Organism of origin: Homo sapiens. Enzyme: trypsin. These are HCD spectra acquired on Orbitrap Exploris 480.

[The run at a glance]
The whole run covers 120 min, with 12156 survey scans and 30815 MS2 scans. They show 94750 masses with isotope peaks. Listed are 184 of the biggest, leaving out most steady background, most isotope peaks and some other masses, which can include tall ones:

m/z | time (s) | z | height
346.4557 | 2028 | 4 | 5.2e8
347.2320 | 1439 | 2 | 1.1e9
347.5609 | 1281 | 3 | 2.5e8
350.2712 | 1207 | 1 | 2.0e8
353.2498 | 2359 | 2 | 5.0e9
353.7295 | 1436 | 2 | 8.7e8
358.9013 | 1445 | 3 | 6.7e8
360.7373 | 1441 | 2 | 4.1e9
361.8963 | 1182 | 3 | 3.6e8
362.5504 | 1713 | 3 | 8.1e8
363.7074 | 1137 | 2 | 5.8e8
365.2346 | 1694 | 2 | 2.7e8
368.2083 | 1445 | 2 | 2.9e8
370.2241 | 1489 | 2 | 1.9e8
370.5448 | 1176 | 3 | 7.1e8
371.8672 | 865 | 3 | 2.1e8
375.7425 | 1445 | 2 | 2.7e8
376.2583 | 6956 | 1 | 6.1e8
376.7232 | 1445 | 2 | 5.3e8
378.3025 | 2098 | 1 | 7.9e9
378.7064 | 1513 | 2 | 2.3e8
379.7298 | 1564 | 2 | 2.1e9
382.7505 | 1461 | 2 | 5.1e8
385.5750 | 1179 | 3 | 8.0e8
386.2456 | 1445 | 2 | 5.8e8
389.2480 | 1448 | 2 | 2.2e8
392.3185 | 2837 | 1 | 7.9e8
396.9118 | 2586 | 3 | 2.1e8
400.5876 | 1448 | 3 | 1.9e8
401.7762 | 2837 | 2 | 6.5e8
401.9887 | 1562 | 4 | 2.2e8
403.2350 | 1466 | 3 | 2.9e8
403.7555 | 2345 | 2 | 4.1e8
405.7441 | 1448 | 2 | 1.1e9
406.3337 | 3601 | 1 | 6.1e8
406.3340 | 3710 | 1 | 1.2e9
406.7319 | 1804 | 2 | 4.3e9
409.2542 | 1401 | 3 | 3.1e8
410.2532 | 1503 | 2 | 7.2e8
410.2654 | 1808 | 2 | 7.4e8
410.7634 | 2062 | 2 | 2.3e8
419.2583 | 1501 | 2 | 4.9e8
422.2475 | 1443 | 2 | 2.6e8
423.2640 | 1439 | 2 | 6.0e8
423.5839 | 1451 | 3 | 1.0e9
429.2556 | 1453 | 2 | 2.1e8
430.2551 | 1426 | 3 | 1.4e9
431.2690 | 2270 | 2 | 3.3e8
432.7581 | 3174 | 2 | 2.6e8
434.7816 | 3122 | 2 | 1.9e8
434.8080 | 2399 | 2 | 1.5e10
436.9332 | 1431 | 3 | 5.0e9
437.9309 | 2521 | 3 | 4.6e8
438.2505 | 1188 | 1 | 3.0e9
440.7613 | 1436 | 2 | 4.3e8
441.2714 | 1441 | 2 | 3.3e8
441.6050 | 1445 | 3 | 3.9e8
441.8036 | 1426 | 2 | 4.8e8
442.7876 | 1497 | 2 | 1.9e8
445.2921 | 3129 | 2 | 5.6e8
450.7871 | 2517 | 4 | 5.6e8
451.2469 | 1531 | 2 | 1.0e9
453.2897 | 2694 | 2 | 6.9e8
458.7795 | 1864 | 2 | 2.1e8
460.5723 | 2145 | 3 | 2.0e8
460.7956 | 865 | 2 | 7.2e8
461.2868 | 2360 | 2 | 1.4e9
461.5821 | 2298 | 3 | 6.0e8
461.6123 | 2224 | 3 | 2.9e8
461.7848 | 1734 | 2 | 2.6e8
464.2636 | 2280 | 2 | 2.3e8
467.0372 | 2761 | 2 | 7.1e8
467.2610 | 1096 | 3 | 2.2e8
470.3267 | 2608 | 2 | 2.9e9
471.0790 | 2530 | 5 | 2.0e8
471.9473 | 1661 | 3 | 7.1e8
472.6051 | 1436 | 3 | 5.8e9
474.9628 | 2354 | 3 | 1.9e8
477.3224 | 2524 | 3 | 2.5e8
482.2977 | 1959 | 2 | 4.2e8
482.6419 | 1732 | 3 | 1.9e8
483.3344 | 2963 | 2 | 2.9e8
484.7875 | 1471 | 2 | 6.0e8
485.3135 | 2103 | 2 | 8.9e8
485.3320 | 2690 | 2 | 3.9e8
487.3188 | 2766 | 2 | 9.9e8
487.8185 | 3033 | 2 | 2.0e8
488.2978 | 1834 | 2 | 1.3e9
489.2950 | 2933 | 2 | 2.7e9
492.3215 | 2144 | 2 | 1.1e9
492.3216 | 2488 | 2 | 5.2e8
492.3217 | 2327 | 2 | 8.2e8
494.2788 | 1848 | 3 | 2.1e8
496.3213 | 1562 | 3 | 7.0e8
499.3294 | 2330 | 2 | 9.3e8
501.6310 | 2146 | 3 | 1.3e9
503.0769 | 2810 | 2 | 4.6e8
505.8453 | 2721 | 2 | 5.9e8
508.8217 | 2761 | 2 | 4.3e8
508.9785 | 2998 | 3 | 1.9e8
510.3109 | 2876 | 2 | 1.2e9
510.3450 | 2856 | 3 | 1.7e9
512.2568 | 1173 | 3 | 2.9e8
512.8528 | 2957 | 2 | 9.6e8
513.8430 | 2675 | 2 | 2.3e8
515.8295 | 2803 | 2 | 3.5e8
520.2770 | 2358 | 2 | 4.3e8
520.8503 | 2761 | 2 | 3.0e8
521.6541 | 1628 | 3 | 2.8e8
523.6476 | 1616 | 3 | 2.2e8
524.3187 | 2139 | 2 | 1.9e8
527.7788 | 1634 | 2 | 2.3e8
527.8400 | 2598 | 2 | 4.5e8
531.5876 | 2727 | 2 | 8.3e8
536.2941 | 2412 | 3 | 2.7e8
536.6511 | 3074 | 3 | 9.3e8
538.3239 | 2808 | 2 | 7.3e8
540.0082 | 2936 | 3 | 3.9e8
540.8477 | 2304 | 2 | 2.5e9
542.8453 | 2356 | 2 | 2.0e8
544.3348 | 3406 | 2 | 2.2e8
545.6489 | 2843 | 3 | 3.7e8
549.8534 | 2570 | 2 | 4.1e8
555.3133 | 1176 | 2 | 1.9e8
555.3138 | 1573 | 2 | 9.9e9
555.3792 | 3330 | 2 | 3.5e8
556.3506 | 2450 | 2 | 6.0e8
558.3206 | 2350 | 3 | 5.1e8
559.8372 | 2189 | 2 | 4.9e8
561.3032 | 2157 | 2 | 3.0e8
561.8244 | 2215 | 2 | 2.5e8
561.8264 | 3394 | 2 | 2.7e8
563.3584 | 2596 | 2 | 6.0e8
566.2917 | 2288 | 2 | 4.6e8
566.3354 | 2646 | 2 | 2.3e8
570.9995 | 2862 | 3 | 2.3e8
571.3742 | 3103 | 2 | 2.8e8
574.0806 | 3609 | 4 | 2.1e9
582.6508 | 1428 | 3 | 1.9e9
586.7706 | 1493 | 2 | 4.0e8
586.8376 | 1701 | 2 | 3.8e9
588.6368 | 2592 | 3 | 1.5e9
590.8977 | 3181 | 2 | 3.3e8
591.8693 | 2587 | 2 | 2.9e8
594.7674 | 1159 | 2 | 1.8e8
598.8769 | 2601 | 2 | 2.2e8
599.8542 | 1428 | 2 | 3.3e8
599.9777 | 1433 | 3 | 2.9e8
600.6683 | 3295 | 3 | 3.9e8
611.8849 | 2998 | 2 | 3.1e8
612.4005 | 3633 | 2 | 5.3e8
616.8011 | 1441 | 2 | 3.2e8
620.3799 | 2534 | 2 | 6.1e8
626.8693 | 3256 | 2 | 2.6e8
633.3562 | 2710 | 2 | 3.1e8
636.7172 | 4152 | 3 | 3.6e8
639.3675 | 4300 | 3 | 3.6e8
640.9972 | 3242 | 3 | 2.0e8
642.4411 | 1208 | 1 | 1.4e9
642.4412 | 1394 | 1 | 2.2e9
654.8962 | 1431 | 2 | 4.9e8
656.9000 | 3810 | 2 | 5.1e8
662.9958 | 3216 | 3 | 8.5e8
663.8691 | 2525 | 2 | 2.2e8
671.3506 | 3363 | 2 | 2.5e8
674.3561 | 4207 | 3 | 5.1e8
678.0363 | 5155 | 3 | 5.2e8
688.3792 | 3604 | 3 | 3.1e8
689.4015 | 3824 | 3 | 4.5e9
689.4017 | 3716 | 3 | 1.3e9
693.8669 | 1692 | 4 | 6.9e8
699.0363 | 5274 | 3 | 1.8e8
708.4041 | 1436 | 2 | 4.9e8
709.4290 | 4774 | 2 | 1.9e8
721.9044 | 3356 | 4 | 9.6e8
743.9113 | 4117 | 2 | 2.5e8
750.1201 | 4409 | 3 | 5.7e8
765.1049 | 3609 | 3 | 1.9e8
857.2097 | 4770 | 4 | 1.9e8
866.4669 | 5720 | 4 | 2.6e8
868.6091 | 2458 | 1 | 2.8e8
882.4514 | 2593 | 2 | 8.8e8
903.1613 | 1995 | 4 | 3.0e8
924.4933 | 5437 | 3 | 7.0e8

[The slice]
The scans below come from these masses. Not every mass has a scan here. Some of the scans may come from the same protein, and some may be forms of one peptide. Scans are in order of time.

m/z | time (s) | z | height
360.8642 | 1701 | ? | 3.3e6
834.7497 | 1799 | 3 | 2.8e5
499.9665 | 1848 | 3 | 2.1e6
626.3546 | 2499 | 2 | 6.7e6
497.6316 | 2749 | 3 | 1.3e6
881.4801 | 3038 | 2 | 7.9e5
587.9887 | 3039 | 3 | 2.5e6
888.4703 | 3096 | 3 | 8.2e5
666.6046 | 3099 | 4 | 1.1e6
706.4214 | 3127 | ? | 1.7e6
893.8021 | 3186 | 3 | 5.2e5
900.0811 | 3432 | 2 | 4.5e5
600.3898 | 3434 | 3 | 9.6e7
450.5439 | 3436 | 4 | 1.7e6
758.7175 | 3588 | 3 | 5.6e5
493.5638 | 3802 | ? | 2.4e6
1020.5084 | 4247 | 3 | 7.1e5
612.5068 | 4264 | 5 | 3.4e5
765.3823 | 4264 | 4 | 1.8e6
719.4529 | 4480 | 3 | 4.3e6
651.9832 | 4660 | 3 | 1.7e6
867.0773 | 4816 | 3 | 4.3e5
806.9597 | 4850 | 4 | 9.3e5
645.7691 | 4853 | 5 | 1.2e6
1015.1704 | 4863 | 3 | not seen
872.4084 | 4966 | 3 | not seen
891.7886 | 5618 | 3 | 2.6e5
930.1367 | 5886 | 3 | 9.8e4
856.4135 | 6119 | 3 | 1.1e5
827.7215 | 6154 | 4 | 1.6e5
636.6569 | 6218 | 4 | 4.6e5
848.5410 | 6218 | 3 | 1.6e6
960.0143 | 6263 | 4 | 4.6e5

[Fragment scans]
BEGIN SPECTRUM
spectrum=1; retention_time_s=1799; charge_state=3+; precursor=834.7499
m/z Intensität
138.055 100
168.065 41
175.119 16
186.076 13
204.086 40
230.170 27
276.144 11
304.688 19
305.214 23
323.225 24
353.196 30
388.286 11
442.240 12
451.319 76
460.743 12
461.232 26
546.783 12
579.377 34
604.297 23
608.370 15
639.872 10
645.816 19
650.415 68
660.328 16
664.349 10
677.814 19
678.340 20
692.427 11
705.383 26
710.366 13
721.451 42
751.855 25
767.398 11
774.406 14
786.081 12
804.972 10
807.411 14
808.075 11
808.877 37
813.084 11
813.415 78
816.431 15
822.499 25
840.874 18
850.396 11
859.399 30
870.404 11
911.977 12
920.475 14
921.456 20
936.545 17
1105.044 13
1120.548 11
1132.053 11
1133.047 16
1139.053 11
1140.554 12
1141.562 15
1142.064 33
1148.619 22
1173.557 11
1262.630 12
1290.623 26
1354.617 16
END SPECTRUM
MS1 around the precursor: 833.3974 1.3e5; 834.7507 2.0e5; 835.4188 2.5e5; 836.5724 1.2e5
Best hit: [TMTpro]-ERN[Deamidated]TDQASM[Oxidation]PDNTAAQK[TMTpro]
Est. probability: 0.98
From: Myosin-11 (MYH11, P35749) (or a close relative)
Labelled peaks: [(305.214, "tag ion"), (353.196, "b3^2"), (451.319, "y1"), (461.232, "b5^2"), (579.377, "y2"), (604.297, "b8^2"), (650.415, "y3"), (677.814, "b9^2"), (705.383, "b3"), (721.451, "y4"), (813.415, "precursor-CH4SO^3"), (822.499, "y5"), (840.874, "b12^2"), (921.456, "b5"), (936.545, "y6"), (1120.548, "b7"), (1148.619, "y8"), (1290.623, "b9-CH4SO"), (1354.617, "b9")]

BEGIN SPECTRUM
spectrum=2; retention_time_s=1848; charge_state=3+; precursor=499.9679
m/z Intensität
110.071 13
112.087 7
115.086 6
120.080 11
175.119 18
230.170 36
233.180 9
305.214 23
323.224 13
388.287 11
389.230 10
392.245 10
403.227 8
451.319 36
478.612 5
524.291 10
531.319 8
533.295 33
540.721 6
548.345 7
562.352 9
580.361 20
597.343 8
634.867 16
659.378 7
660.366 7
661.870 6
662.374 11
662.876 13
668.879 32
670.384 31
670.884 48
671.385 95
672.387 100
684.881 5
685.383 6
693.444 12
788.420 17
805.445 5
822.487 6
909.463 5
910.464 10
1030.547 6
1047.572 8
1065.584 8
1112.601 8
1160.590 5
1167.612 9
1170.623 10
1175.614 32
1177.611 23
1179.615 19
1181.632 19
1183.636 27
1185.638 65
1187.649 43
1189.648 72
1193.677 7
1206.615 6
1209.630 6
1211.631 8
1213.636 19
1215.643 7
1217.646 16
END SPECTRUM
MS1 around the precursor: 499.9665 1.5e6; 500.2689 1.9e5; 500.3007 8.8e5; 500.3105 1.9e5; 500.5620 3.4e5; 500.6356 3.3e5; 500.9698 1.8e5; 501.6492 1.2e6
Best hit: [TMTpro]-SRQELEK[TMTpro]
Est. probability: 0.90
From: Myosin-11 (MYH11, P35749)
Labelled peaks: [(112.087, "immonium R-NH3"), (305.214, "tag ion"), (392.245, "b1"), (403.227, "b4^2"), (451.319, "y1"), (524.291, "b6^2"), (531.319, "b2-NH3"), (548.345, "b2"), (562.352, "y2-H2O"), (580.361, "y2"), (659.378, "b3-NH3"), (693.444, "y3"), (788.420, "b4-NH3"), (805.445, "b4"), (822.487, "y4"), (1030.547, "b6-NH3"), (1047.572, "b6")]

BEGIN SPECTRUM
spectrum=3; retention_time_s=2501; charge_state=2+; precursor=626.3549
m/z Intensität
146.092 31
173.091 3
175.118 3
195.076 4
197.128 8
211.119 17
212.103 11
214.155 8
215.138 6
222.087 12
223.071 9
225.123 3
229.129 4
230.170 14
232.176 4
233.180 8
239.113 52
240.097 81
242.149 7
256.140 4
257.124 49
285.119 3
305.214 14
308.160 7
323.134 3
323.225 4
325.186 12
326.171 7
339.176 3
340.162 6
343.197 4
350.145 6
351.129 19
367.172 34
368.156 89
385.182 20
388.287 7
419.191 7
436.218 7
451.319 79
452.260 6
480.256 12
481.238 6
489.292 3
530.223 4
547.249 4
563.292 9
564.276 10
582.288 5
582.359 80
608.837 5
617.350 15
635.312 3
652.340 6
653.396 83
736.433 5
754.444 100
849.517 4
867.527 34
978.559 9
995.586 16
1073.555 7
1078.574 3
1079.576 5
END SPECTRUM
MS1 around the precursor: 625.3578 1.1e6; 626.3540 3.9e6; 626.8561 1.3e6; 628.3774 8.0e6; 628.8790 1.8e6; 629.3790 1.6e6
Best hit: QQQLTAMK[TMTpro]
Est. probability: 0.99
From: Myosin-11 (MYH11, P35749) (or a close relative)
Labelled peaks: [(173.091, "internal TA"), (197.128, "internal LT-H2O"), (214.155, "internal QL-CO"), (215.138, "internal LT"), (229.129, "a2"), (239.113, "b2-H2O"), (240.097, "b2-NH3"), (242.149, "internal QL"), (257.124, "b2"), (305.214, "tag ion"), (325.186, "internal QLT-H2O"), (343.197, "internal QLT"), (367.172, "b3-H2O"), (368.156, "b3-NH3"), (385.182, "b3"), (451.319, "y1"), (480.256, "b4-H2O"), (481.238, "b4-NH3"), (489.292, "y6-H2O^2"), (582.288, "b5-NH3"), (582.359, "y2"), (617.350, "precursor-H2O^2"), (652.340, "b6-H2O"), (653.396, "y3"), (736.433, "y4-H2O"), (754.444, "y4"), (849.517, "y5-H2O"), (867.527, "y5"), (978.559, "y6-NH3"), (995.586, "y6")]

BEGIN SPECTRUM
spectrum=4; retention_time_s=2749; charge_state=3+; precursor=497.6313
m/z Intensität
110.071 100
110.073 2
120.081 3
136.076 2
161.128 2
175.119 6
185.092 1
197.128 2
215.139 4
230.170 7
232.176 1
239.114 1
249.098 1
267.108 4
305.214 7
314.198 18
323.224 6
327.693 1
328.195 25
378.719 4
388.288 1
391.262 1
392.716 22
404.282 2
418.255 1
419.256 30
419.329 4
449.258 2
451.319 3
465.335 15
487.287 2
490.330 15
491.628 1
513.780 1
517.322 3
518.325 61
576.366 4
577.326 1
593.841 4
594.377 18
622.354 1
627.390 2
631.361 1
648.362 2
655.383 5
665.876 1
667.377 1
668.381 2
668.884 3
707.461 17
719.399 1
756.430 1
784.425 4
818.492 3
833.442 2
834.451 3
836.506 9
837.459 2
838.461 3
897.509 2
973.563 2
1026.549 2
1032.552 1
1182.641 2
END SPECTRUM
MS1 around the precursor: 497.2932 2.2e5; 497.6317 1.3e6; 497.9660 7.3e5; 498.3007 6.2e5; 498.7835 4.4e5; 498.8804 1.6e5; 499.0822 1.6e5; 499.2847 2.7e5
Best hit: [TMTpro]-NVHELE[Methyl]K[TMTpro]
Est. probability: 0.90
From: Myosin-11 (MYH11, P35749) (or a close relative)
Labelled peaks: [(110.071, "immonium H"), (239.114, "internal HE-CO"), (249.098, "internal HE-H2O"), (267.108, "internal HE"), (305.214, "tag ion"), (328.195, "b3^2"), (391.262, "a1"), (392.716, "b4^2"), (419.256, "b1"), (449.258, "b5^2"), (451.319, "y1"), (487.287, "y5^2"), (490.330, "a2"), (491.628, "precursor-H2O^3"), (518.325, "b2"), (576.366, "y2-H2O"), (594.377, "y2"), (627.390, "a3"), (655.383, "b3"), (707.461, "y3"), (756.430, "a4"), (784.425, "b4"), (818.492, "y4-H2O"), (836.506, "y4"), (897.509, "b5"), (973.563, "y5")]

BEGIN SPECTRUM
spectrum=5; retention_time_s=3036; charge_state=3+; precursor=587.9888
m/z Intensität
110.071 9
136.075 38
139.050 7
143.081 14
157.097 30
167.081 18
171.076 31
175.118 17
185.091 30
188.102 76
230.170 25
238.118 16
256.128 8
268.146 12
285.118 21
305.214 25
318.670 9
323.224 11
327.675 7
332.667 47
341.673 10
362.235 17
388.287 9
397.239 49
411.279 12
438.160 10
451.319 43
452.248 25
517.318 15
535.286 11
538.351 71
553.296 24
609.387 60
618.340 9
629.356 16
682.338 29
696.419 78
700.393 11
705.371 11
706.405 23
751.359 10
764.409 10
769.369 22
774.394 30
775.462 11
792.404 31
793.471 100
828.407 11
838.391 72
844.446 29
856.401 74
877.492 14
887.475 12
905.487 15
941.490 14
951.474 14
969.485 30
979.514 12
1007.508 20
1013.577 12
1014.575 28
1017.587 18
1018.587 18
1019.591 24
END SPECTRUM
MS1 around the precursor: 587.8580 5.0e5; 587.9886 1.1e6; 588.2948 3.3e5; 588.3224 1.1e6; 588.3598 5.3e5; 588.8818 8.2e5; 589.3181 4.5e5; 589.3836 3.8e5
Best hit: [TMTpro]-M[Oxidation]TESSLPSASK[TMTpro]
Est. probability: 0.99
From: Myosin-11 (MYH11, P35749)
Labelled peaks: [(157.097, "internal PS-CO"), (167.081, "internal PS-H2O"), (185.091, "internal PS"), (238.118, "internal PSA-H2O"), (256.128, "internal PSA"), (305.214, "tag ion"), (397.239, "y5^2"), (451.319, "y1"), (452.248, "b1"), (535.286, "b2-H2O"), (538.351, "y2"), (553.296, "b2"), (609.387, "y3"), (618.340, "b3-CH4SO"), (682.338, "b3"), (696.419, "y4"), (705.371, "b4-CH4SO"), (751.359, "b4-H2O"), (769.369, "b4"), (775.462, "y5-H2O"), (792.404, "b5-CH4SO"), (793.471, "y5"), (828.407, "a5"), (838.391, "b5-H2O"), (856.401, "b5"), (905.487, "b6-CH4SO"), (941.490, "a6"), (951.474, "b6-H2O"), (969.485, "b6")]

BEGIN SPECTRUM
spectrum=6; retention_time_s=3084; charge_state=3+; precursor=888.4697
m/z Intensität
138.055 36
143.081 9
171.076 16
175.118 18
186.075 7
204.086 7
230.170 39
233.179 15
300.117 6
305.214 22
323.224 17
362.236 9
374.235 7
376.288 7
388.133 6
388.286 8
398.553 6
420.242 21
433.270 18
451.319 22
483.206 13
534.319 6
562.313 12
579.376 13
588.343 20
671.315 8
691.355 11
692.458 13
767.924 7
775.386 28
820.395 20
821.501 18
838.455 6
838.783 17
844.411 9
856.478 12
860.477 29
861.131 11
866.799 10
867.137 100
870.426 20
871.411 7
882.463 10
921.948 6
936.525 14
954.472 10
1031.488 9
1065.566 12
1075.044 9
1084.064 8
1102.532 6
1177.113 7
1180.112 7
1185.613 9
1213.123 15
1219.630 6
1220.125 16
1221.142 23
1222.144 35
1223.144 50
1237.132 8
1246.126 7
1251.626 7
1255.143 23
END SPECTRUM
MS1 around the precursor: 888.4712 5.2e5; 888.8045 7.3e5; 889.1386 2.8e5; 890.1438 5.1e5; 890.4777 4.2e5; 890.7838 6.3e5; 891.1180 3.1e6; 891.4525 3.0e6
Best hit: [TMTpro]-QEEEM[Oxidation]QAK[TMTpro]EDELQK[TMTpro]
Est. probability: 0.99
From: Myosin-11 (MYH11, P35749)
Labelled peaks: [(305.214, "tag ion"), (433.270, "b1"), (451.319, "y1"), (534.319, "a2"), (562.313, "b2"), (579.376, "y2"), (691.355, "b3"), (692.458, "y3"), (820.395, "b4"), (821.501, "y4"), (867.137, "precursor-CH4SO^3"), (882.463, "precursor-H2O^3"), (921.948, "b10^2"), (936.525, "y5"), (1031.488, "b6-CH4SO"), (1065.566, "y6"), (1102.532, "b7-CH4SO")]

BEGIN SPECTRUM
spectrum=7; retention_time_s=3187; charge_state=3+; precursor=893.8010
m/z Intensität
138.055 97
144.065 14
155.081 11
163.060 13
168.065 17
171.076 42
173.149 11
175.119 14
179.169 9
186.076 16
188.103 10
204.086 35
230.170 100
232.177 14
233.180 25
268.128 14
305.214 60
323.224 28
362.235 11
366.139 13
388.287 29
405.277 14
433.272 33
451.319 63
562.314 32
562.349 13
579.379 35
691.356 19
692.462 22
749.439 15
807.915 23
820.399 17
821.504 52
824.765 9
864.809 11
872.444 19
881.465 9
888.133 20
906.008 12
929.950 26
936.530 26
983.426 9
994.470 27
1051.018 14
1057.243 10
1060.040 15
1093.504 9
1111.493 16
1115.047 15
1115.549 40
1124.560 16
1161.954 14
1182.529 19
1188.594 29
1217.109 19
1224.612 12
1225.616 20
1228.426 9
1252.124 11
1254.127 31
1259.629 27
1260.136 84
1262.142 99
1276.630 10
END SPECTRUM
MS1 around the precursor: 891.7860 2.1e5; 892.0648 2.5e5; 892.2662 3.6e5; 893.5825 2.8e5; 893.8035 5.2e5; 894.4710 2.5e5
Relative to scan 6, the neutral mass is about 15.99 Da heavier. Shared peaks include scan 6's b2, b3, b4, y1, y2, y3, y4 and y5. Moved by the same mass, divided by the ion's charge: that scan's b10^2 to 929.950.
Best hit: [TMTpro]-QEEEM[Dioxidation]QAK[TMTpro]EDELQK[TMTpro]
Est. probability: 0.90
From: Myosin-11 (MYH11, P35749)
Labelled peaks: [(305.214, "tag ion"), (405.277, "a1"), (433.272, "b1"), (451.319, "y1"), (562.314, "b2"), (562.349, "y2-NH3"), (579.379, "y2"), (691.356, "b3"), (692.462, "y3"), (749.439, "y7^2"), (807.915, "b8^2"), (820.399, "b4"), (821.504, "y4"), (872.444, "b9^2"), (888.133, "precursor-NH3^3"), (929.950, "b10^2"), (936.530, "y5"), (983.426, "b5"), (994.470, "b11^2"), (1051.018, "b12^2"), (1111.493, "b6"), (1115.047, "b13^2"), (1115.549, "y13-NH3^2"), (1182.529, "b7")]

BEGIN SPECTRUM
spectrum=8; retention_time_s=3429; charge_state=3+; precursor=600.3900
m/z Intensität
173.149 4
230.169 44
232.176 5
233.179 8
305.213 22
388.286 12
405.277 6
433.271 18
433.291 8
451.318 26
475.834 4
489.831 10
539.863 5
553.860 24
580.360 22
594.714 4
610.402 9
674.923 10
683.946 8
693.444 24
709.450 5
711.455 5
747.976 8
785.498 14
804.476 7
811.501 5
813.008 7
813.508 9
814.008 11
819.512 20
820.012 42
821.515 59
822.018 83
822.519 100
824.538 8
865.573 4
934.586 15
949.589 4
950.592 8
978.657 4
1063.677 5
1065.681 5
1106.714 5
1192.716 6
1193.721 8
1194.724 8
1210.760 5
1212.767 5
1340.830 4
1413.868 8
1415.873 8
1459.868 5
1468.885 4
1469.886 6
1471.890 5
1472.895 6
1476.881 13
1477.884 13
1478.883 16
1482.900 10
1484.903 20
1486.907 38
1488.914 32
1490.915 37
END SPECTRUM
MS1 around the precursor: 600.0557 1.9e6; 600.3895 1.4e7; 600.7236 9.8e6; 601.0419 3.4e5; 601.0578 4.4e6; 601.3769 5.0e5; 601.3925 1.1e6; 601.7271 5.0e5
Best hit: [TMTpro]-QK[TMTpro]LQLEK[TMTpro]
Est. probability: 0.99
From: Myosin-11 (MYH11, P35749) (or a close relative)
Labelled peaks: [(305.213, "tag ion"), (405.277, "a1"), (433.271, "b1"), (433.291, "b2^2"), (451.318, "y1"), (489.831, "b3^2"), (553.860, "b4^2"), (580.360, "y2"), (594.714, "precursor-NH3^3"), (610.402, "b5^2"), (674.923, "b6^2"), (683.946, "y6^2"), (693.444, "y3"), (804.476, "y4-NH3"), (865.573, "b2"), (934.586, "y5"), (978.657, "b3"), (1106.714, "b4")]

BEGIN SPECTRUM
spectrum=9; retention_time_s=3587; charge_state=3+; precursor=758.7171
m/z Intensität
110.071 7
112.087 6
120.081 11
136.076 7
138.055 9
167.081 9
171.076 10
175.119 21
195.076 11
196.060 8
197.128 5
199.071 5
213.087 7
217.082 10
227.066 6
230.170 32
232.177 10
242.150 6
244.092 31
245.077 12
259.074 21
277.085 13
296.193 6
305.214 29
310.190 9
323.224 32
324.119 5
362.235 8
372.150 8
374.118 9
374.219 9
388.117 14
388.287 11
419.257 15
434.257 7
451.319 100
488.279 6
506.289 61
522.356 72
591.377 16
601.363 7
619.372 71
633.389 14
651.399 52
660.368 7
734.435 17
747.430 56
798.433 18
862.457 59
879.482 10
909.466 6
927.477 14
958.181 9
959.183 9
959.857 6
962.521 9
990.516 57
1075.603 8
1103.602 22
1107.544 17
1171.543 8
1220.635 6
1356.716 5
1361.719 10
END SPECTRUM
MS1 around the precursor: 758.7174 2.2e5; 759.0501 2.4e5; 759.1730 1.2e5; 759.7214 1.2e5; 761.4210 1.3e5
Best hit: [TMTpro]-NSLQDQLDEEM[Oxidation]EAK[TMTpro]
Est. probability: 0.99
From: Myosin-11 (MYH11, P35749)
Labelled peaks: [(217.082, "internal DE-CO"), (227.066, "internal DE-H2O"), (242.150, "internal LQ"), (244.092, "internal QD"), (245.077, "internal DE"), (259.074, "internal EM[Oxidation]-H2O"), (277.085, "internal EM[Oxidation]"), (305.214, "tag ion"), (372.150, "internal QDQ"), (374.118, "internal DEE"), (419.257, "b1"), (451.319, "y1"), (488.279, "b2-H2O"), (506.289, "b2"), (522.356, "y2"), (591.377, "a3"), (601.363, "b3-H2O"), (619.372, "b3"), (633.389, "y3-H2O"), (651.399, "y3"), (734.435, "y4-CH4SO"), (747.430, "b4"), (798.433, "y4"), (862.457, "b5"), (909.466, "y5-H2O"), (927.477, "y5"), (962.521, "a6"), (990.516, "b6"), (1075.603, "a7"), (1103.602, "b7"), (1107.544, "y7-CH4SO"), (1171.543, "y7"), (1220.635, "y8-CH4SO")]

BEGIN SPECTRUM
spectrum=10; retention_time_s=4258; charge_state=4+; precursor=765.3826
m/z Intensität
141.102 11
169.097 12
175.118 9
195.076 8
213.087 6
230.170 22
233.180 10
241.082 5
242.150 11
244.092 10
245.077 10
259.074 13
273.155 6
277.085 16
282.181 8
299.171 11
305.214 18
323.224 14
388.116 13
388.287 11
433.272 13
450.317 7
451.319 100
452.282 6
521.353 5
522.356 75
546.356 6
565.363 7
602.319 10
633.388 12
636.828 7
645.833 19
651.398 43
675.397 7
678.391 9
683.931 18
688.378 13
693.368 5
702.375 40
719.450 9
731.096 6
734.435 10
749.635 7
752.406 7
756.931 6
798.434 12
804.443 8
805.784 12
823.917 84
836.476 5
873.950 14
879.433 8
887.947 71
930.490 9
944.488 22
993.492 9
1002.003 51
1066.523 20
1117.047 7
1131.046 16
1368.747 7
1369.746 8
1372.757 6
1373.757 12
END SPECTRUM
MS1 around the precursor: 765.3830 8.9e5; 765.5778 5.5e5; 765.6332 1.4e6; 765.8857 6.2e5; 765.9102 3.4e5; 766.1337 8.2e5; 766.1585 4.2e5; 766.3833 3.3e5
Against scan 9, this peptide measures about 784.37 Da heavier. Recurring here: scan 9's y1, y2, y3 and y4.
Best hit: [TMTpro]-QLEEERNSLQDQLDEEM[Oxidation]EAK[TMTpro]
Est. probability: 0.99
From: Myosin-11 (MYH11, P35749)
Labelled peaks: [(242.150, "internal LQ"), (244.092, "internal QD"), (245.077, "internal DE"), (259.074, "internal EM[Oxidation]-H2O"), (277.085, "internal EM[Oxidation]"), (305.214, "tag ion"), (433.272, "b1"), (451.319, "y1"), (522.356, "y2"), (546.356, "b2"), (602.319, "b7^2"), (633.388, "y3-H2O"), (636.828, "b8-H2O^2"), (645.833, "b8^2"), (651.398, "y3"), (675.397, "b3"), (693.368, "b9-H2O^2"), (702.375, "b9^2"), (734.435, "y4-CH4SO"), (798.434, "y4"), (804.443, "b4"), (823.917, "b11^2"), (879.433, "b12-NH3^2"), (887.947, "b12^2"), (944.488, "b13^2"), (993.492, "b14-NH3^2"), (1002.003, "b14^2"), (1066.523, "b15^2"), (1131.046, "b16^2")]

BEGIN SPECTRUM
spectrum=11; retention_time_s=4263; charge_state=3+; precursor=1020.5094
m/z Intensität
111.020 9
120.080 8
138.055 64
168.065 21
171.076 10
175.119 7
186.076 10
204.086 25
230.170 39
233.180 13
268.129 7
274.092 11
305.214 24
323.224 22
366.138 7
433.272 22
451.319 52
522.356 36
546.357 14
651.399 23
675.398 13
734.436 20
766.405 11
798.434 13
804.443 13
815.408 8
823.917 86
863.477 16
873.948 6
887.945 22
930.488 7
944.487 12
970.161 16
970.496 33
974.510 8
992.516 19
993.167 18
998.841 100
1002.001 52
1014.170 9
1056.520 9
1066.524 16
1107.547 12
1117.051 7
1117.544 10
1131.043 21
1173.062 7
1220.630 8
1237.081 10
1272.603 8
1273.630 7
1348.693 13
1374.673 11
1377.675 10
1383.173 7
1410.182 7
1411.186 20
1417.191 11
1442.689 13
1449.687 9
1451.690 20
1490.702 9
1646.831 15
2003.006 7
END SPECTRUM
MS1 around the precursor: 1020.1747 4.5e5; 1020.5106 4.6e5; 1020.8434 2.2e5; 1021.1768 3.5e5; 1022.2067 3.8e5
Best hit: [TMTpro]-QLEEERNSLQDQLDEEM[Oxidation]EAK[TMTpro] selected as M+1
Est. probability: 0.99
From: Myosin-11 (MYH11, P35749)
Labelled peaks: [(305.214, "tag ion"), (433.272, "b1"), (451.319, "y1"), (522.356, "y2"), (546.357, "b2"), (651.399, "y3"), (675.398, "b3"), (734.436, "y4-CH4SO"), (766.405, "b10^2"), (798.434, "y4"), (804.443, "b4"), (815.408, "b11-NH3^2"), (823.917, "b11^2"), (863.477, "y5-CH4SO"), (887.945, "b12^2"), (944.487, "b13^2"), (992.516, "y6-CH4SO"), (998.841, "precursor-CH4SO^3"), (1002.001, "b14^2"), (1014.170, "precursor-H2O^3"), (1056.520, "y6"), (1066.524, "b15^2"), (1107.547, "y7-CH4SO"), (1131.043, "b16^2"), (1220.630, "y8-CH4SO"), (1273.630, "b8-NH3"), (1348.693, "y9-CH4SO"), (1646.831, "b11"), (2003.006, "b14")]

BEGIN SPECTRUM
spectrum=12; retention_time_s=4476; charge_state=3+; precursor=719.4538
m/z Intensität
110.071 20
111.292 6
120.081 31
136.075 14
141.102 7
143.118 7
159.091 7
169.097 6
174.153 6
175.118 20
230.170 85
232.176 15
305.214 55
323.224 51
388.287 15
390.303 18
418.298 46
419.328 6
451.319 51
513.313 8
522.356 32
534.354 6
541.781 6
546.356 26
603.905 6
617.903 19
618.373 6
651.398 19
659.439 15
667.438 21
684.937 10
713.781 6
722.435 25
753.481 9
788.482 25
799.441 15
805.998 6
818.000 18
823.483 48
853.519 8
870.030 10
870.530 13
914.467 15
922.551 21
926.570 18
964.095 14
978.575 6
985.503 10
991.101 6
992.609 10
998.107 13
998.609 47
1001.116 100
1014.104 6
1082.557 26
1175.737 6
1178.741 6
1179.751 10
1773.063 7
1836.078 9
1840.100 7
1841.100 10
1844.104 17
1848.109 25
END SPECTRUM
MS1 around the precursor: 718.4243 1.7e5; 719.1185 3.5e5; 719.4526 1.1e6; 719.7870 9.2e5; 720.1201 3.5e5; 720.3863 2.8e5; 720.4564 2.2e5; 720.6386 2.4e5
Best hit: [TMTpro]-LQLE[Methyl]K[TMTpro]VTAEAK[TMTpro]
Est. probability: 0.90
From: Myosin-11 (MYH11, P35749) (or a close relative)
Labelled peaks: [(305.214, "tag ion"), (390.303, "a1"), (418.298, "b1"), (451.319, "y1"), (522.356, "y2"), (546.356, "b2"), (617.903, "b5^2"), (651.398, "y3"), (659.439, "b3"), (667.438, "b6^2"), (713.781, "precursor-NH3^3"), (722.435, "y4"), (753.481, "b8^2"), (805.998, "y9^2"), (818.000, "b9^2"), (823.483, "y5"), (853.519, "b10^2"), (870.030, "y10^2"), (870.530, "y10^2 M+1"), (922.551, "y6")]

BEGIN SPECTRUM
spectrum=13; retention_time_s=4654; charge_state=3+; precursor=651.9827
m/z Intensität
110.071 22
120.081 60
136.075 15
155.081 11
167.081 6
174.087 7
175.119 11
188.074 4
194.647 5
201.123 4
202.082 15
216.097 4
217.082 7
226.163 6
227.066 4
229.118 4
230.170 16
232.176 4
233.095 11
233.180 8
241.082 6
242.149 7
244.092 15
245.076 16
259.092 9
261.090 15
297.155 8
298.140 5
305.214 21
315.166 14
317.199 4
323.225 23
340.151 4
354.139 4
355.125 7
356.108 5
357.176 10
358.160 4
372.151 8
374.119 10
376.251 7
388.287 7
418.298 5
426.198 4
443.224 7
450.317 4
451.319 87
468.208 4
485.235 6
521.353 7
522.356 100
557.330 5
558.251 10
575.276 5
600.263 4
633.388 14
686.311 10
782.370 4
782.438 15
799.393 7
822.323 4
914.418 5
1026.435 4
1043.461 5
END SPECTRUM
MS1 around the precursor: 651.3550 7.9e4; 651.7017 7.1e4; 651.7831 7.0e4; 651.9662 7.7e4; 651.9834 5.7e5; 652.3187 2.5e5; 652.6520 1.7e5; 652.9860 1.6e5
Best hit: NSLQDQLDEEMEAK[TMTpro]
Est. probability: 0.99
From: Myosin-11 (MYH11, P35749)
Labelled peaks: [(174.087, "a2"), (201.123, "internal SL"), (202.082, "b2"), (216.097, "internal QD-CO"), (217.082, "internal DE-CO"), (226.163, "y1^2"), (227.066, "internal DE-H2O"), (229.118, "internal LD"), (233.095, "internal EM-CO"), (241.082, "internal EE-H2O"), (242.149, "internal LQ"), (244.092, "internal QD"), (245.076, "internal DE"), (259.092, "internal EE"), (261.090, "internal EM"), (297.155, "b3-H2O"), (298.140, "b3-NH3"), (305.214, "tag ion"), (315.166, "b3"), (317.199, "y3-H2O^2"), (340.151, "internal LDE-H2O"), (356.108, "internal DEE-H2O"), (357.176, "internal LQD"), (358.160, "internal LDE"), (372.151, "internal QDQ"), (374.119, "internal DEE"), (426.198, "b4-NH3"), (443.224, "b4"), (451.319, "y1"), (485.235, "internal LQDQ"), (522.356, "y2"), (558.251, "b5"), (633.388, "y3-H2O"), (686.311, "b6"), (782.370, "b7-NH3"), (782.438, "y4"), (799.393, "b7"), (914.418, "b8"), (1026.435, "b9-NH3"), (1043.461, "b9")]

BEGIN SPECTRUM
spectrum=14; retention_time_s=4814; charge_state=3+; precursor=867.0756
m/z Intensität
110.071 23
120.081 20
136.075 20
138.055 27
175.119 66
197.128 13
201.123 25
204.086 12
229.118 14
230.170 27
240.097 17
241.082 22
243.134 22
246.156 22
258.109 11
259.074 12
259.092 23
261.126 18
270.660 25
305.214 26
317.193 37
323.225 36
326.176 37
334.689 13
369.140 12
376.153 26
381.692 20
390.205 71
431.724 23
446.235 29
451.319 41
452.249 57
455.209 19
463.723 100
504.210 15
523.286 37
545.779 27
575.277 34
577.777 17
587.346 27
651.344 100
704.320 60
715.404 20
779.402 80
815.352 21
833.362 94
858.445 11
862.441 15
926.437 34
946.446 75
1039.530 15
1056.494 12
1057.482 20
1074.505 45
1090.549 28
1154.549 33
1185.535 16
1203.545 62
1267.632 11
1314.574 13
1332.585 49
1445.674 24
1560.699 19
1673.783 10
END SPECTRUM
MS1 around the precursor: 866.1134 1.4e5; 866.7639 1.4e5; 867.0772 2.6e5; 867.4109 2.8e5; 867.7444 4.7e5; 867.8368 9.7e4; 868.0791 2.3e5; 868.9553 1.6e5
Best hit: [TMTpro]-M[Oxidation]AQQM[Oxidation]LDLEEQLEEEEAAR
Est. probability: 0.99
From: Myosin-11 (MYH11, P35749)
Labelled peaks: [(175.119, "y1"), (201.123, "internal LD-CO"), (229.118, "internal LD"), (240.097, "internal EQ-H2O"), (241.082, "internal EE-H2O"), (243.134, "internal LE"), (246.156, "y2"), (258.109, "internal EQ"), (259.092, "internal EE"), (261.126, "internal M[Oxidation]L"), (305.214, "tag ion"), (317.193, "y3"), (376.153, "internal M[Oxidation]LD"), (446.235, "y4"), (452.249, "b1"), (504.210, "internal QM[Oxidation]LD"), (523.286, "b2"), (575.277, "y5"), (587.346, "b3-CH4SO"), (651.344, "b3"), (704.320, "y6"), (715.404, "b4-CH4SO"), (779.402, "b4"), (815.352, "y7-H2O"), (833.362, "y7"), (862.441, "b5-CH4SO"), (926.437, "b5"), (946.446, "y8"), (1039.530, "b6"), (1056.494, "y9-H2O"), (1057.482, "y9-NH3"), (1074.505, "y9"), (1090.549, "b7-CH4SO"), (1154.549, "b7"), (1185.535, "y10-H2O"), (1203.545, "y10"), (1267.632, "b8"), (1314.574, "y11-H2O"), (1332.585, "y11"), (1445.674, "y12"), (1560.699, "y13"), (1673.783, "y14")]

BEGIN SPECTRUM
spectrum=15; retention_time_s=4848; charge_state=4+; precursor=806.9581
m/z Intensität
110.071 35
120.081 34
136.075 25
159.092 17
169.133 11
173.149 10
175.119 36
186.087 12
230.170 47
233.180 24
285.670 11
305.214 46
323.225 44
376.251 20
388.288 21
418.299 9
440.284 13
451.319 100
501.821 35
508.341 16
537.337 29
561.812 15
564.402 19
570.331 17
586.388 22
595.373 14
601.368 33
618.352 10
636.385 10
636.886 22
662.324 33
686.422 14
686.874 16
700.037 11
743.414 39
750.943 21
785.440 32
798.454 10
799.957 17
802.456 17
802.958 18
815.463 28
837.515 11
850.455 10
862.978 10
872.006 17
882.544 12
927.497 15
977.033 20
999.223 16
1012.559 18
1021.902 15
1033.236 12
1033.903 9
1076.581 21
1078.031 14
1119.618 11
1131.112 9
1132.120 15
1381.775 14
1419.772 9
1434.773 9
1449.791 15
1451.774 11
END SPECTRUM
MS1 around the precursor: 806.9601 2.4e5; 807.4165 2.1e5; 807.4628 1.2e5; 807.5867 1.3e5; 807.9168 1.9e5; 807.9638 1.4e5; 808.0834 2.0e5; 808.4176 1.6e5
Best hit: [TMTpro]-QK[TMTpro]HAQAVEELTEQLEQFK[TMTpro]R
Est. probability: 0.98
From: Myosin-11 (MYH11, P35749)
Labelled peaks: [(110.071, "immonium H"), (120.081, "immonium F"), (175.119, "y1"), (305.214, "tag ion"), (501.821, "b3^2"), (537.337, "b4^2"), (601.368, "b5^2"), (618.352, "y7-NH3^2"), (636.886, "b6^2"), (686.422, "b7^2"), (750.943, "b8^2"), (798.454, "y10^2"), (802.456, "precursor-H2O^4"), (815.463, "b9^2"), (862.978, "y11^2"), (872.006, "b10^2"), (882.544, "y4"), (927.497, "y12^2"), (977.033, "y13^2"), (1012.559, "y14^2"), (1076.581, "y15^2"), (1381.775, "y8")]

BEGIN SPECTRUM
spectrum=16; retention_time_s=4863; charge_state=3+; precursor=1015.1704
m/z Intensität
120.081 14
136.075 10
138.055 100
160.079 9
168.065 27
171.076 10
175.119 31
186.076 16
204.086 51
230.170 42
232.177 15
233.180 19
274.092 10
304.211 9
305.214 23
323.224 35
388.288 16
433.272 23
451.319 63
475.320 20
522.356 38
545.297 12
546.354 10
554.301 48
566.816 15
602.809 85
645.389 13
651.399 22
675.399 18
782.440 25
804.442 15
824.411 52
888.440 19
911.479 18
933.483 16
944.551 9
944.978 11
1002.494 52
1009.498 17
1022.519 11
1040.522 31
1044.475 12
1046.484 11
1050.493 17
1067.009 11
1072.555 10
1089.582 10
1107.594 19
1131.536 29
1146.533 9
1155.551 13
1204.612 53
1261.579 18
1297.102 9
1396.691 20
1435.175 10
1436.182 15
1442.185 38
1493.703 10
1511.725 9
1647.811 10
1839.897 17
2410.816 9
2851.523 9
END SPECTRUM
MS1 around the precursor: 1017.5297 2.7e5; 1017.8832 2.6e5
Relative to scan 10, this peptide measures about 15.01 Da lighter. The peaks in common include scan 10's b1, b2, b3, b4, y1, y2 and y3.
Best hit: [TMTpro]-QLEEERN[Deamidated]SLQDQLDEEMEAK[TMTpro]
Est. probability: 0.99
From: Myosin-11 (MYH11, P35749)
Labelled peaks: [(305.214, "tag ion"), (433.272, "b1"), (451.319, "y1"), (522.356, "y2"), (545.297, "b6^2"), (546.354, "b2"), (602.809, "b7^2"), (651.399, "y3"), (675.399, "b3"), (782.440, "y4"), (804.442, "b4"), (824.411, "b11^2"), (888.440, "b12^2"), (911.479, "y5"), (933.483, "b5"), (944.978, "b13^2"), (1002.494, "b14^2"), (1009.498, "precursor-NH3^3"), (1022.519, "y6-H2O"), (1040.522, "y6"), (1067.009, "b15^2"), (1072.555, "b6-NH3"), (1089.582, "b6"), (1131.536, "b16^2"), (1155.551, "y7"), (1204.612, "b7"), (1261.579, "b18^2"), (1297.102, "b19^2"), (1396.691, "y9"), (1493.703, "y10-H2O"), (1511.725, "y10"), (1647.811, "b11"), (1839.897, "y13")]

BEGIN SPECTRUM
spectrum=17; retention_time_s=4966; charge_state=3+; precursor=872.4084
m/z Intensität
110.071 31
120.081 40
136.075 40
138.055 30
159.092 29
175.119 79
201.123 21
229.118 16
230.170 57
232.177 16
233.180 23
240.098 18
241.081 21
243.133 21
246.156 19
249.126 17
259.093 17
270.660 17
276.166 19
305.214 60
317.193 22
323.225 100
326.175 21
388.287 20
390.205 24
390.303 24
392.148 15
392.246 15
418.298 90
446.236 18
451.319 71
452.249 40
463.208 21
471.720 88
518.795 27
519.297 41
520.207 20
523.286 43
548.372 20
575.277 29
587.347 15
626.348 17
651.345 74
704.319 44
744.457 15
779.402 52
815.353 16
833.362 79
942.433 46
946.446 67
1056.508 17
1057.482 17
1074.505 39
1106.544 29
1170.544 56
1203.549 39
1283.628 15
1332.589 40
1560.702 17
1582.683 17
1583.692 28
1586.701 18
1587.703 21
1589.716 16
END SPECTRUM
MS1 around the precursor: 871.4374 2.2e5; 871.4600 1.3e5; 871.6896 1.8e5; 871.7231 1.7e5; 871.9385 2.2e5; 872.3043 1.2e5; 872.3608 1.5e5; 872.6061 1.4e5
Relative to scan 14, this peptide measures about 16.00 Da heavier. The peaks in common include that scan's y5, y6, y7, y8, y9, y10, y11 and y13. Moved by the same mass: scan 14's b5 to 942.433, b7 to 1170.544, b8 to 1283.628.
Best hit: [TMTpro]-M[Oxidation]AQQM[Dioxidation]LDLEEQLEEEEAAR
Est. probability: 0.90
From: Myosin-11 (MYH11, P35749)
Labelled peaks: [(175.119, "y1"), (201.123, "internal LD-CO"), (229.118, "internal LD"), (241.081, "internal EE-H2O"), (243.133, "internal LE"), (246.156, "y2"), (259.093, "internal EE"), (305.214, "tag ion"), (317.193, "y3"), (392.148, "internal M[Dioxidation]LD"), (446.236, "y4"), (452.249, "b1"), (520.207, "internal QM[Dioxidation]LD"), (523.286, "b2"), (575.277, "y5"), (587.347, "b3-CH4SO"), (651.345, "b3"), (704.319, "y6"), (779.402, "b4"), (815.353, "y7-H2O"), (833.362, "y7"), (942.433, "b5"), (946.446, "y8"), (1057.482, "y9-NH3"), (1074.505, "y9"), (1106.544, "b7-CH4SO"), (1170.544, "b7"), (1203.549, "y10"), (1283.628, "b8"), (1332.589, "y11"), (1560.702, "y13")]

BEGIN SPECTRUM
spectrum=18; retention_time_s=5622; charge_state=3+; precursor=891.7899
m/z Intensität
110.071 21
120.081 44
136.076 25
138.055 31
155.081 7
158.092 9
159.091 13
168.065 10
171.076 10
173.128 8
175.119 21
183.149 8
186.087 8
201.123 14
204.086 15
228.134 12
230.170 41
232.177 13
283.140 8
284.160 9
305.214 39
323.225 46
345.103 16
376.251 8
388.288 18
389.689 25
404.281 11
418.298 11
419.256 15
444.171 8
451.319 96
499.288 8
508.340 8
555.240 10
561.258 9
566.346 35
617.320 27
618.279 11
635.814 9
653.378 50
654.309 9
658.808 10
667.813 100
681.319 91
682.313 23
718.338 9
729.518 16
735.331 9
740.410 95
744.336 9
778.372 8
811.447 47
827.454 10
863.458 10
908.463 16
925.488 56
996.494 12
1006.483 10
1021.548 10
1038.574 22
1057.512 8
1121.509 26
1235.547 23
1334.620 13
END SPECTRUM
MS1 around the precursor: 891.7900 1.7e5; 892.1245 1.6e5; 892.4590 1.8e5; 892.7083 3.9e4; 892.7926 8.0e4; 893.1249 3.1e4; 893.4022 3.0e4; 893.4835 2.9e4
Best hit: [TMTpro]-NM[Oxidation]DPLN[Deamidated]DNVTSLLNASSDK[TMTpro]
Est. probability: 0.95
From: Myosin-11 (MYH11, P35749)
Labelled peaks: [(158.092, "internal NA-CO"), (173.128, "internal VT-CO"), (186.087, "internal NA"), (201.123, "internal VT"), (228.134, "internal LN"), (305.214, "tag ion"), (345.103, "internal N[Deamidated]DN"), (419.256, "b1"), (444.171, "internal N[Deamidated]DNV"), (451.319, "y1"), (555.240, "internal PLN[Deamidated]DN"), (566.346, "y2"), (617.320, "b3-CH4SO"), (653.378, "y3"), (654.309, "internal PLN[Deamidated]DNV"), (681.319, "b3"), (740.410, "y4"), (778.372, "b4"), (811.447, "y5"), (827.454, "b5-CH4SO"), (908.463, "y6-NH3"), (925.488, "y6"), (1006.483, "b6"), (1021.548, "y7-NH3"), (1038.574, "y7"), (1057.512, "b7-CH4SO"), (1121.509, "b7"), (1235.547, "b8"), (1334.620, "b9")]

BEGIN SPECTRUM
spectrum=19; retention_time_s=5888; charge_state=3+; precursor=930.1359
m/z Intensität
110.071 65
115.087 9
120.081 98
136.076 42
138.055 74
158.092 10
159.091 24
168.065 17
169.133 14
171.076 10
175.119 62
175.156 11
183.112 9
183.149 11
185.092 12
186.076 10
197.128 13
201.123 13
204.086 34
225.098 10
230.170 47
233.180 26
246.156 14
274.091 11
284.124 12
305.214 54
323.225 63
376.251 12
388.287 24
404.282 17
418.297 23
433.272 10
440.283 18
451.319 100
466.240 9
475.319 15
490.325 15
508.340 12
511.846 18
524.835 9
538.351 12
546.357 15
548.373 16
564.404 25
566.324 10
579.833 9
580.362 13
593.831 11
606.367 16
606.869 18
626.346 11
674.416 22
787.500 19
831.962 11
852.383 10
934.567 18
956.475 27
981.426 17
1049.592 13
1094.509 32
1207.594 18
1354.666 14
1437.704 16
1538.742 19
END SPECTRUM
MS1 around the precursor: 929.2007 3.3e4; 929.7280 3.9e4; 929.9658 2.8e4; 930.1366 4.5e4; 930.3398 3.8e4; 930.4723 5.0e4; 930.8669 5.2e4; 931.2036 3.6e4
Best hit: [TMTpro]-LQQLFN[Deamidated]HTM[Oxidation]FILEQEEYQR
Est. probability: 0.99
From: Myosin-11 (MYH11, P35749) (or a close relative)
Labelled peaks: [(110.071, "immonium H"), (120.081, "immonium F"), (136.076, "immonium Y"), (158.092, "y1-NH3"), (175.119, "y1"), (305.214, "tag ion"), (418.297, "b1"), (466.240, "y3"), (546.357, "b2"), (593.831, "b7^2"), (674.416, "b3"), (787.500, "b4"), (852.383, "y6"), (934.567, "b5"), (981.426, "y7"), (1049.592, "b6"), (1094.509, "y8"), (1207.594, "y9"), (1354.666, "y10"), (1437.704, "y11-CH4SO"), (1538.742, "y12-CH4SO")]

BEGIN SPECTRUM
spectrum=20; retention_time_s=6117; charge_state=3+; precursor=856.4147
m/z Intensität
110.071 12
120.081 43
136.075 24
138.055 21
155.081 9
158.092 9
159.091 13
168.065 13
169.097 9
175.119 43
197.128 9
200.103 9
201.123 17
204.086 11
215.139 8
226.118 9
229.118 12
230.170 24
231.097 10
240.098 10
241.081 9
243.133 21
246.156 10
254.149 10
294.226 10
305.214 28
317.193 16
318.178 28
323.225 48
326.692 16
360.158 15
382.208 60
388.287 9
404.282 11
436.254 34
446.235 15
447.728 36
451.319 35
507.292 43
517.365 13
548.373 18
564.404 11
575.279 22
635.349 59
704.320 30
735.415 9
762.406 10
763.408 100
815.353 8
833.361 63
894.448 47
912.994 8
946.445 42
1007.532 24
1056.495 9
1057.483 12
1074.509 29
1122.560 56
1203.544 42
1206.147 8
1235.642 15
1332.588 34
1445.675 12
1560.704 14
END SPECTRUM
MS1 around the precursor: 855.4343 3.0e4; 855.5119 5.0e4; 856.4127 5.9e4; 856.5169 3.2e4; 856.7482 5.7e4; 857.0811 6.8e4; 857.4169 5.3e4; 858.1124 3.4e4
Relative to scan 14, the neutral mass is about 31.98 Da lighter. The peaks in common include that scan's y6, y7, y8, y9, y10, y11, y12 and y13. Shifted by that mass: scan 14's b5 to 894.448, b6 to 1007.532, b7 to 1122.560, b8 to 1235.642.
Best hit: [TMTpro]-MAQQMLDLEEQLEEEEAAR
Est. probability: 0.99
From: Myosin-11 (MYH11, P35749)
Labelled peaks: [(158.092, "y1-NH3"), (175.119, "y1"), (200.103, "internal AQ"), (201.123, "internal LD-CO"), (215.139, "internal LE-CO"), (229.118, "internal LD"), (243.133, "internal LE"), (246.156, "y2"), (305.214, "tag ion"), (317.193, "y3"), (360.158, "internal MLD"), (436.254, "b1"), (446.235, "y4"), (507.292, "b2"), (575.279, "y5"), (635.349, "b3"), (704.320, "y6"), (735.415, "a4"), (763.408, "b4"), (815.353, "y7-H2O"), (833.361, "y7"), (894.448, "b5"), (946.445, "y8"), (1007.532, "b6"), (1056.495, "y9-H2O"), (1057.483, "y9-NH3"), (1074.509, "y9"), (1122.560, "b7"), (1203.544, "y10"), (1235.642, "b8"), (1332.588, "y11"), (1445.675, "y12"), (1560.704, "y13")]

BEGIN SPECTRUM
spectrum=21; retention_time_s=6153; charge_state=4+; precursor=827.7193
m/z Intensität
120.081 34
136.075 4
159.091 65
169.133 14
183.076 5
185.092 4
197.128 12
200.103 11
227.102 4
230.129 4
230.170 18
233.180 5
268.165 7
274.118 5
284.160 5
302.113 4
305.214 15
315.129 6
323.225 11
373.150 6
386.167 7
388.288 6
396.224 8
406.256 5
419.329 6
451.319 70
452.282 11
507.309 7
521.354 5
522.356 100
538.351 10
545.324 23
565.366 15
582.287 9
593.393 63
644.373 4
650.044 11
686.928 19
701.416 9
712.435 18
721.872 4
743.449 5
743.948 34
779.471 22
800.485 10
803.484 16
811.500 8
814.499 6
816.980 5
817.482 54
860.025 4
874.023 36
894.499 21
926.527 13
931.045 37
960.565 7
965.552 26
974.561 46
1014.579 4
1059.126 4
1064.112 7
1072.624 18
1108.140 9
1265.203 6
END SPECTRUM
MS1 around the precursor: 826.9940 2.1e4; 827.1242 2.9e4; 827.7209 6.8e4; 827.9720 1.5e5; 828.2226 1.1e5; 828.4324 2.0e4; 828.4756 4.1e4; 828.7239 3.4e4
Best hit: unidentified

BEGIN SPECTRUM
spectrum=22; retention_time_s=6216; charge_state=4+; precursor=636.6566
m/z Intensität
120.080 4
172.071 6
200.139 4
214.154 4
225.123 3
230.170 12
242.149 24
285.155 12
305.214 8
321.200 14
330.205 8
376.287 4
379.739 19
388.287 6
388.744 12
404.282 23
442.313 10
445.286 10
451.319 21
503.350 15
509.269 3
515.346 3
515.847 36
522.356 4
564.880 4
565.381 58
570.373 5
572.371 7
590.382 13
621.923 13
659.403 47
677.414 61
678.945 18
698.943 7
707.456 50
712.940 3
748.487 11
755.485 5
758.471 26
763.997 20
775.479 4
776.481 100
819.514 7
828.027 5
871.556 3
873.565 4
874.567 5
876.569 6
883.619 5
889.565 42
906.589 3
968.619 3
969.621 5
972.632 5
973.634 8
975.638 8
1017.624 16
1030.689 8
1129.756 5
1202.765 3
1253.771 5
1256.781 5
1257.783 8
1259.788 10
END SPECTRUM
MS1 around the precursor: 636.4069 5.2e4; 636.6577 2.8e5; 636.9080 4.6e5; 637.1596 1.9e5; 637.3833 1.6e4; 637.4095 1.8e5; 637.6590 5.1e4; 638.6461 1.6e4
Best hit: [TMTpro]-VVSSVLQLGNIVFK[TMTpro]K[TMTpro]
Est. probability: 0.99
From: Myosin-11 (MYH11, P35749)
Labelled peaks: [(120.080, "immonium F"), (172.071, "internal GN"), (214.154, "internal LQ-CO"), (242.149, "internal LQ"), (285.155, "internal LGN"), (305.214, "tag ion"), (376.287, "a1"), (404.282, "b1"), (442.313, "y2^2"), (451.319, "y1"), (503.350, "b2"), (515.847, "y3^2"), (565.381, "y4^2"), (572.371, "b3-H2O"), (590.382, "b3"), (621.923, "y5^2"), (659.403, "b4-H2O"), (677.414, "b4"), (678.945, "y6^2"), (698.943, "y7-NH3^2"), (707.456, "y7^2"), (748.487, "a5"), (755.485, "y8-NH3^2"), (758.471, "b5-H2O"), (763.997, "y8^2"), (776.481, "b5"), (819.514, "y9-NH3^2"), (828.027, "y9^2"), (871.556, "b6-H2O"), (883.619, "y2"), (889.565, "b6"), (968.619, "y12-H2O^2"), (1017.624, "b7"), (1030.689, "y3"), (1129.756, "y4")]

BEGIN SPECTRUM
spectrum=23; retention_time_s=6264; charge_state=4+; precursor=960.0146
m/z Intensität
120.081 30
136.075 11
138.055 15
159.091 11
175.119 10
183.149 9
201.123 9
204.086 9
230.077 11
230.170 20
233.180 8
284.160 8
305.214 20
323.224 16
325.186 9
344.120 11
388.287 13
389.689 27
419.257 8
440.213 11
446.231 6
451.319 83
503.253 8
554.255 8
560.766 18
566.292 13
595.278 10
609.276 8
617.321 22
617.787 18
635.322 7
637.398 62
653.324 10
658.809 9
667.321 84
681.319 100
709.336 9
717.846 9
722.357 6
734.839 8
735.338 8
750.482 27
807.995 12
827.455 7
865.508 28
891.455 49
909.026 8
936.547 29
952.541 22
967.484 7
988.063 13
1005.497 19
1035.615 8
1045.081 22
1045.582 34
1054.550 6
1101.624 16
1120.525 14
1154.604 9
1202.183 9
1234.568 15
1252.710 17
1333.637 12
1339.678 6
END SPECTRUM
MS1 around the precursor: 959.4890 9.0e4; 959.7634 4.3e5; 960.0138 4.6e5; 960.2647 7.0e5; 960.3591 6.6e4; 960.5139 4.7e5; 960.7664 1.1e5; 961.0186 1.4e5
Best hit: [TMTpro]-NM[Oxidation]DPLNDNVTSLLNASSDK[TMTpro]FVADLWK[TMTpro] selected as M+1
Est. probability: 0.99
From: Myosin-11 (MYH11, P35749)
Labelled peaks: [(120.081, "immonium F"), (159.091, "immonium W"), (201.123, "internal VT"), (230.077, "internal ND"), (305.214, "tag ion"), (325.186, "internal PLN"), (344.120, "internal NDN"), (419.257, "b1"), (440.213, "internal DPLN"), (451.319, "y1"), (554.255, "internal PLNDN"), (566.292, "b2"), (617.321, "b3-CH4SO"), (637.398, "y2"), (653.324, "a3"), (681.319, "b3"), (750.482, "y3"), (807.995, "y8^2"), (827.455, "b5-CH4SO"), (865.508, "y4"), (891.455, "b5"), (909.026, "y10^2"), (936.547, "y5"), (952.541, "y11^2"), (988.063, "y12^2"), (1005.497, "b6"), (1035.615, "y6"), (1045.081, "y13^2"), (1045.582, "y13^2 M+1"), (1101.624, "y14^2"), (1120.525, "b7"), (1234.568, "b8"), (1333.637, "b9")]

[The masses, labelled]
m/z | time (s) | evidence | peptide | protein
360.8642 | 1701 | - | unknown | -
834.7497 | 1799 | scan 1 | [TMTpro]-ERN[Deamidated]TDQASM[Oxidation]PDNTAAQK[TMTpro] | MYH11 (or a close relative)
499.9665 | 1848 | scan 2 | [TMTpro]-SRQELEK[TMTpro] | MYH11
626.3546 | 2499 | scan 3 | QQQLTAMK[TMTpro] | MYH11 (or a close relative)
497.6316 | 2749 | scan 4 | [TMTpro]-NVHELE[Methyl]K[TMTpro] | MYH11 (or a close relative)
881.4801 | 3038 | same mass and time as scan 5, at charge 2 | [TMTpro]-M[Oxidation]TESSLPSASK[TMTpro] | MYH11
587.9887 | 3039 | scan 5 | [TMTpro]-M[Oxidation]TESSLPSASK[TMTpro] | MYH11
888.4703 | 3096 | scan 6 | [TMTpro]-QEEEM[Oxidation]QAK[TMTpro]EDELQK[TMTpro] | MYH11
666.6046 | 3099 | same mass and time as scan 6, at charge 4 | [TMTpro]-QEEEM[Oxidation]QAK[TMTpro]EDELQK[TMTpro] | MYH11
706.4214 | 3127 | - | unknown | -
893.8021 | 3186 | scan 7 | [TMTpro]-QEEEM[Dioxidation]QAK[TMTpro]EDELQK[TMTpro] | MYH11
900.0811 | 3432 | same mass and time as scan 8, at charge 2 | [TMTpro]-QK[TMTpro]LQLEK[TMTpro] | MYH11 (or a close relative)
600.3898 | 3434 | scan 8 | [TMTpro]-QK[TMTpro]LQLEK[TMTpro] | MYH11 (or a close relative)
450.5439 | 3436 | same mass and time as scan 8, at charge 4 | [TMTpro]-QK[TMTpro]LQLEK[TMTpro] | MYH11 (or a close relative)
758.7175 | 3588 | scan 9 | [TMTpro]-NSLQDQLDEEM[Oxidation]EAK[TMTpro] | MYH11
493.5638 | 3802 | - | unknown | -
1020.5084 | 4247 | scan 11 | [TMTpro]-QLEEERNSLQDQLDEEM[Oxidation]EAK[TMTpro] selected as M+1 | MYH11
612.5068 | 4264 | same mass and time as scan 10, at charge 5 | [TMTpro]-QLEEERNSLQDQLDEEM[Oxidation]EAK[TMTpro] | MYH11
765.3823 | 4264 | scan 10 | [TMTpro]-QLEEERNSLQDQLDEEM[Oxidation]EAK[TMTpro] | MYH11
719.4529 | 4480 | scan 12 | [TMTpro]-LQLE[Methyl]K[TMTpro]VTAEAK[TMTpro] | MYH11 (or a close relative)
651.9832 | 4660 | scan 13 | NSLQDQLDEEMEAK[TMTpro] | MYH11
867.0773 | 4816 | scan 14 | [TMTpro]-M[Oxidation]AQQM[Oxidation]LDLEEQLEEEEAAR | MYH11
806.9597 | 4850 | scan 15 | [TMTpro]-QK[TMTpro]HAQAVEELTEQLEQFK[TMTpro]R | MYH11
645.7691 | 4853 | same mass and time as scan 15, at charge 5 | [TMTpro]-QK[TMTpro]HAQAVEELTEQLEQFK[TMTpro]R | MYH11
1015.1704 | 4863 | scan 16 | [TMTpro]-QLEEERN[Deamidated]SLQDQLDEEMEAK[TMTpro] | MYH11
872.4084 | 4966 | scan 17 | [TMTpro]-M[Oxidation]AQQM[Dioxidation]LDLEEQLEEEEAAR | MYH11
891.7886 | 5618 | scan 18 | [TMTpro]-NM[Oxidation]DPLN[Deamidated]DNVTSLLNASSDK[TMTpro] | MYH11
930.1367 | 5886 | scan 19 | [TMTpro]-LQQLFN[Deamidated]HTM[Oxidation]FILEQEEYQR | MYH11 (or a close relative)
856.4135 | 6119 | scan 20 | [TMTpro]-MAQQMLDLEEQLEEEEAAR | MYH11
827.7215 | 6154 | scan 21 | unknown | -
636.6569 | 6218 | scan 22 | [TMTpro]-VVSSVLQLGNIVFK[TMTpro]K[TMTpro] | MYH11
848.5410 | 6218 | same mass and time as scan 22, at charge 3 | [TMTpro]-VVSSVLQLGNIVFK[TMTpro]K[TMTpro] | MYH11
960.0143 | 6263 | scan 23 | [TMTpro]-NM[Oxidation]DPLNDNVTSLLNASSDK[TMTpro]FVADLWK[TMTpro] selected as M+1 | MYH11

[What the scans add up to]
- Scans 1, 2, 3, 4, 5, 6, 7, 8, 9, 10, 11, 12, 13, 14, 15, 16, 17, 18, 19, 20, 22 and 23: 16 peptides of Myosin-11 (MYH11, P35749). These scans cover residues 349-380, 483-501, 595-620, 634-644, 810-817, 850-863, 948-979, 1049-1055, 1199-1217, 1340-1359 and 1526-1532 of its 1972 residues. 6 of the peptides could also come from a close relative.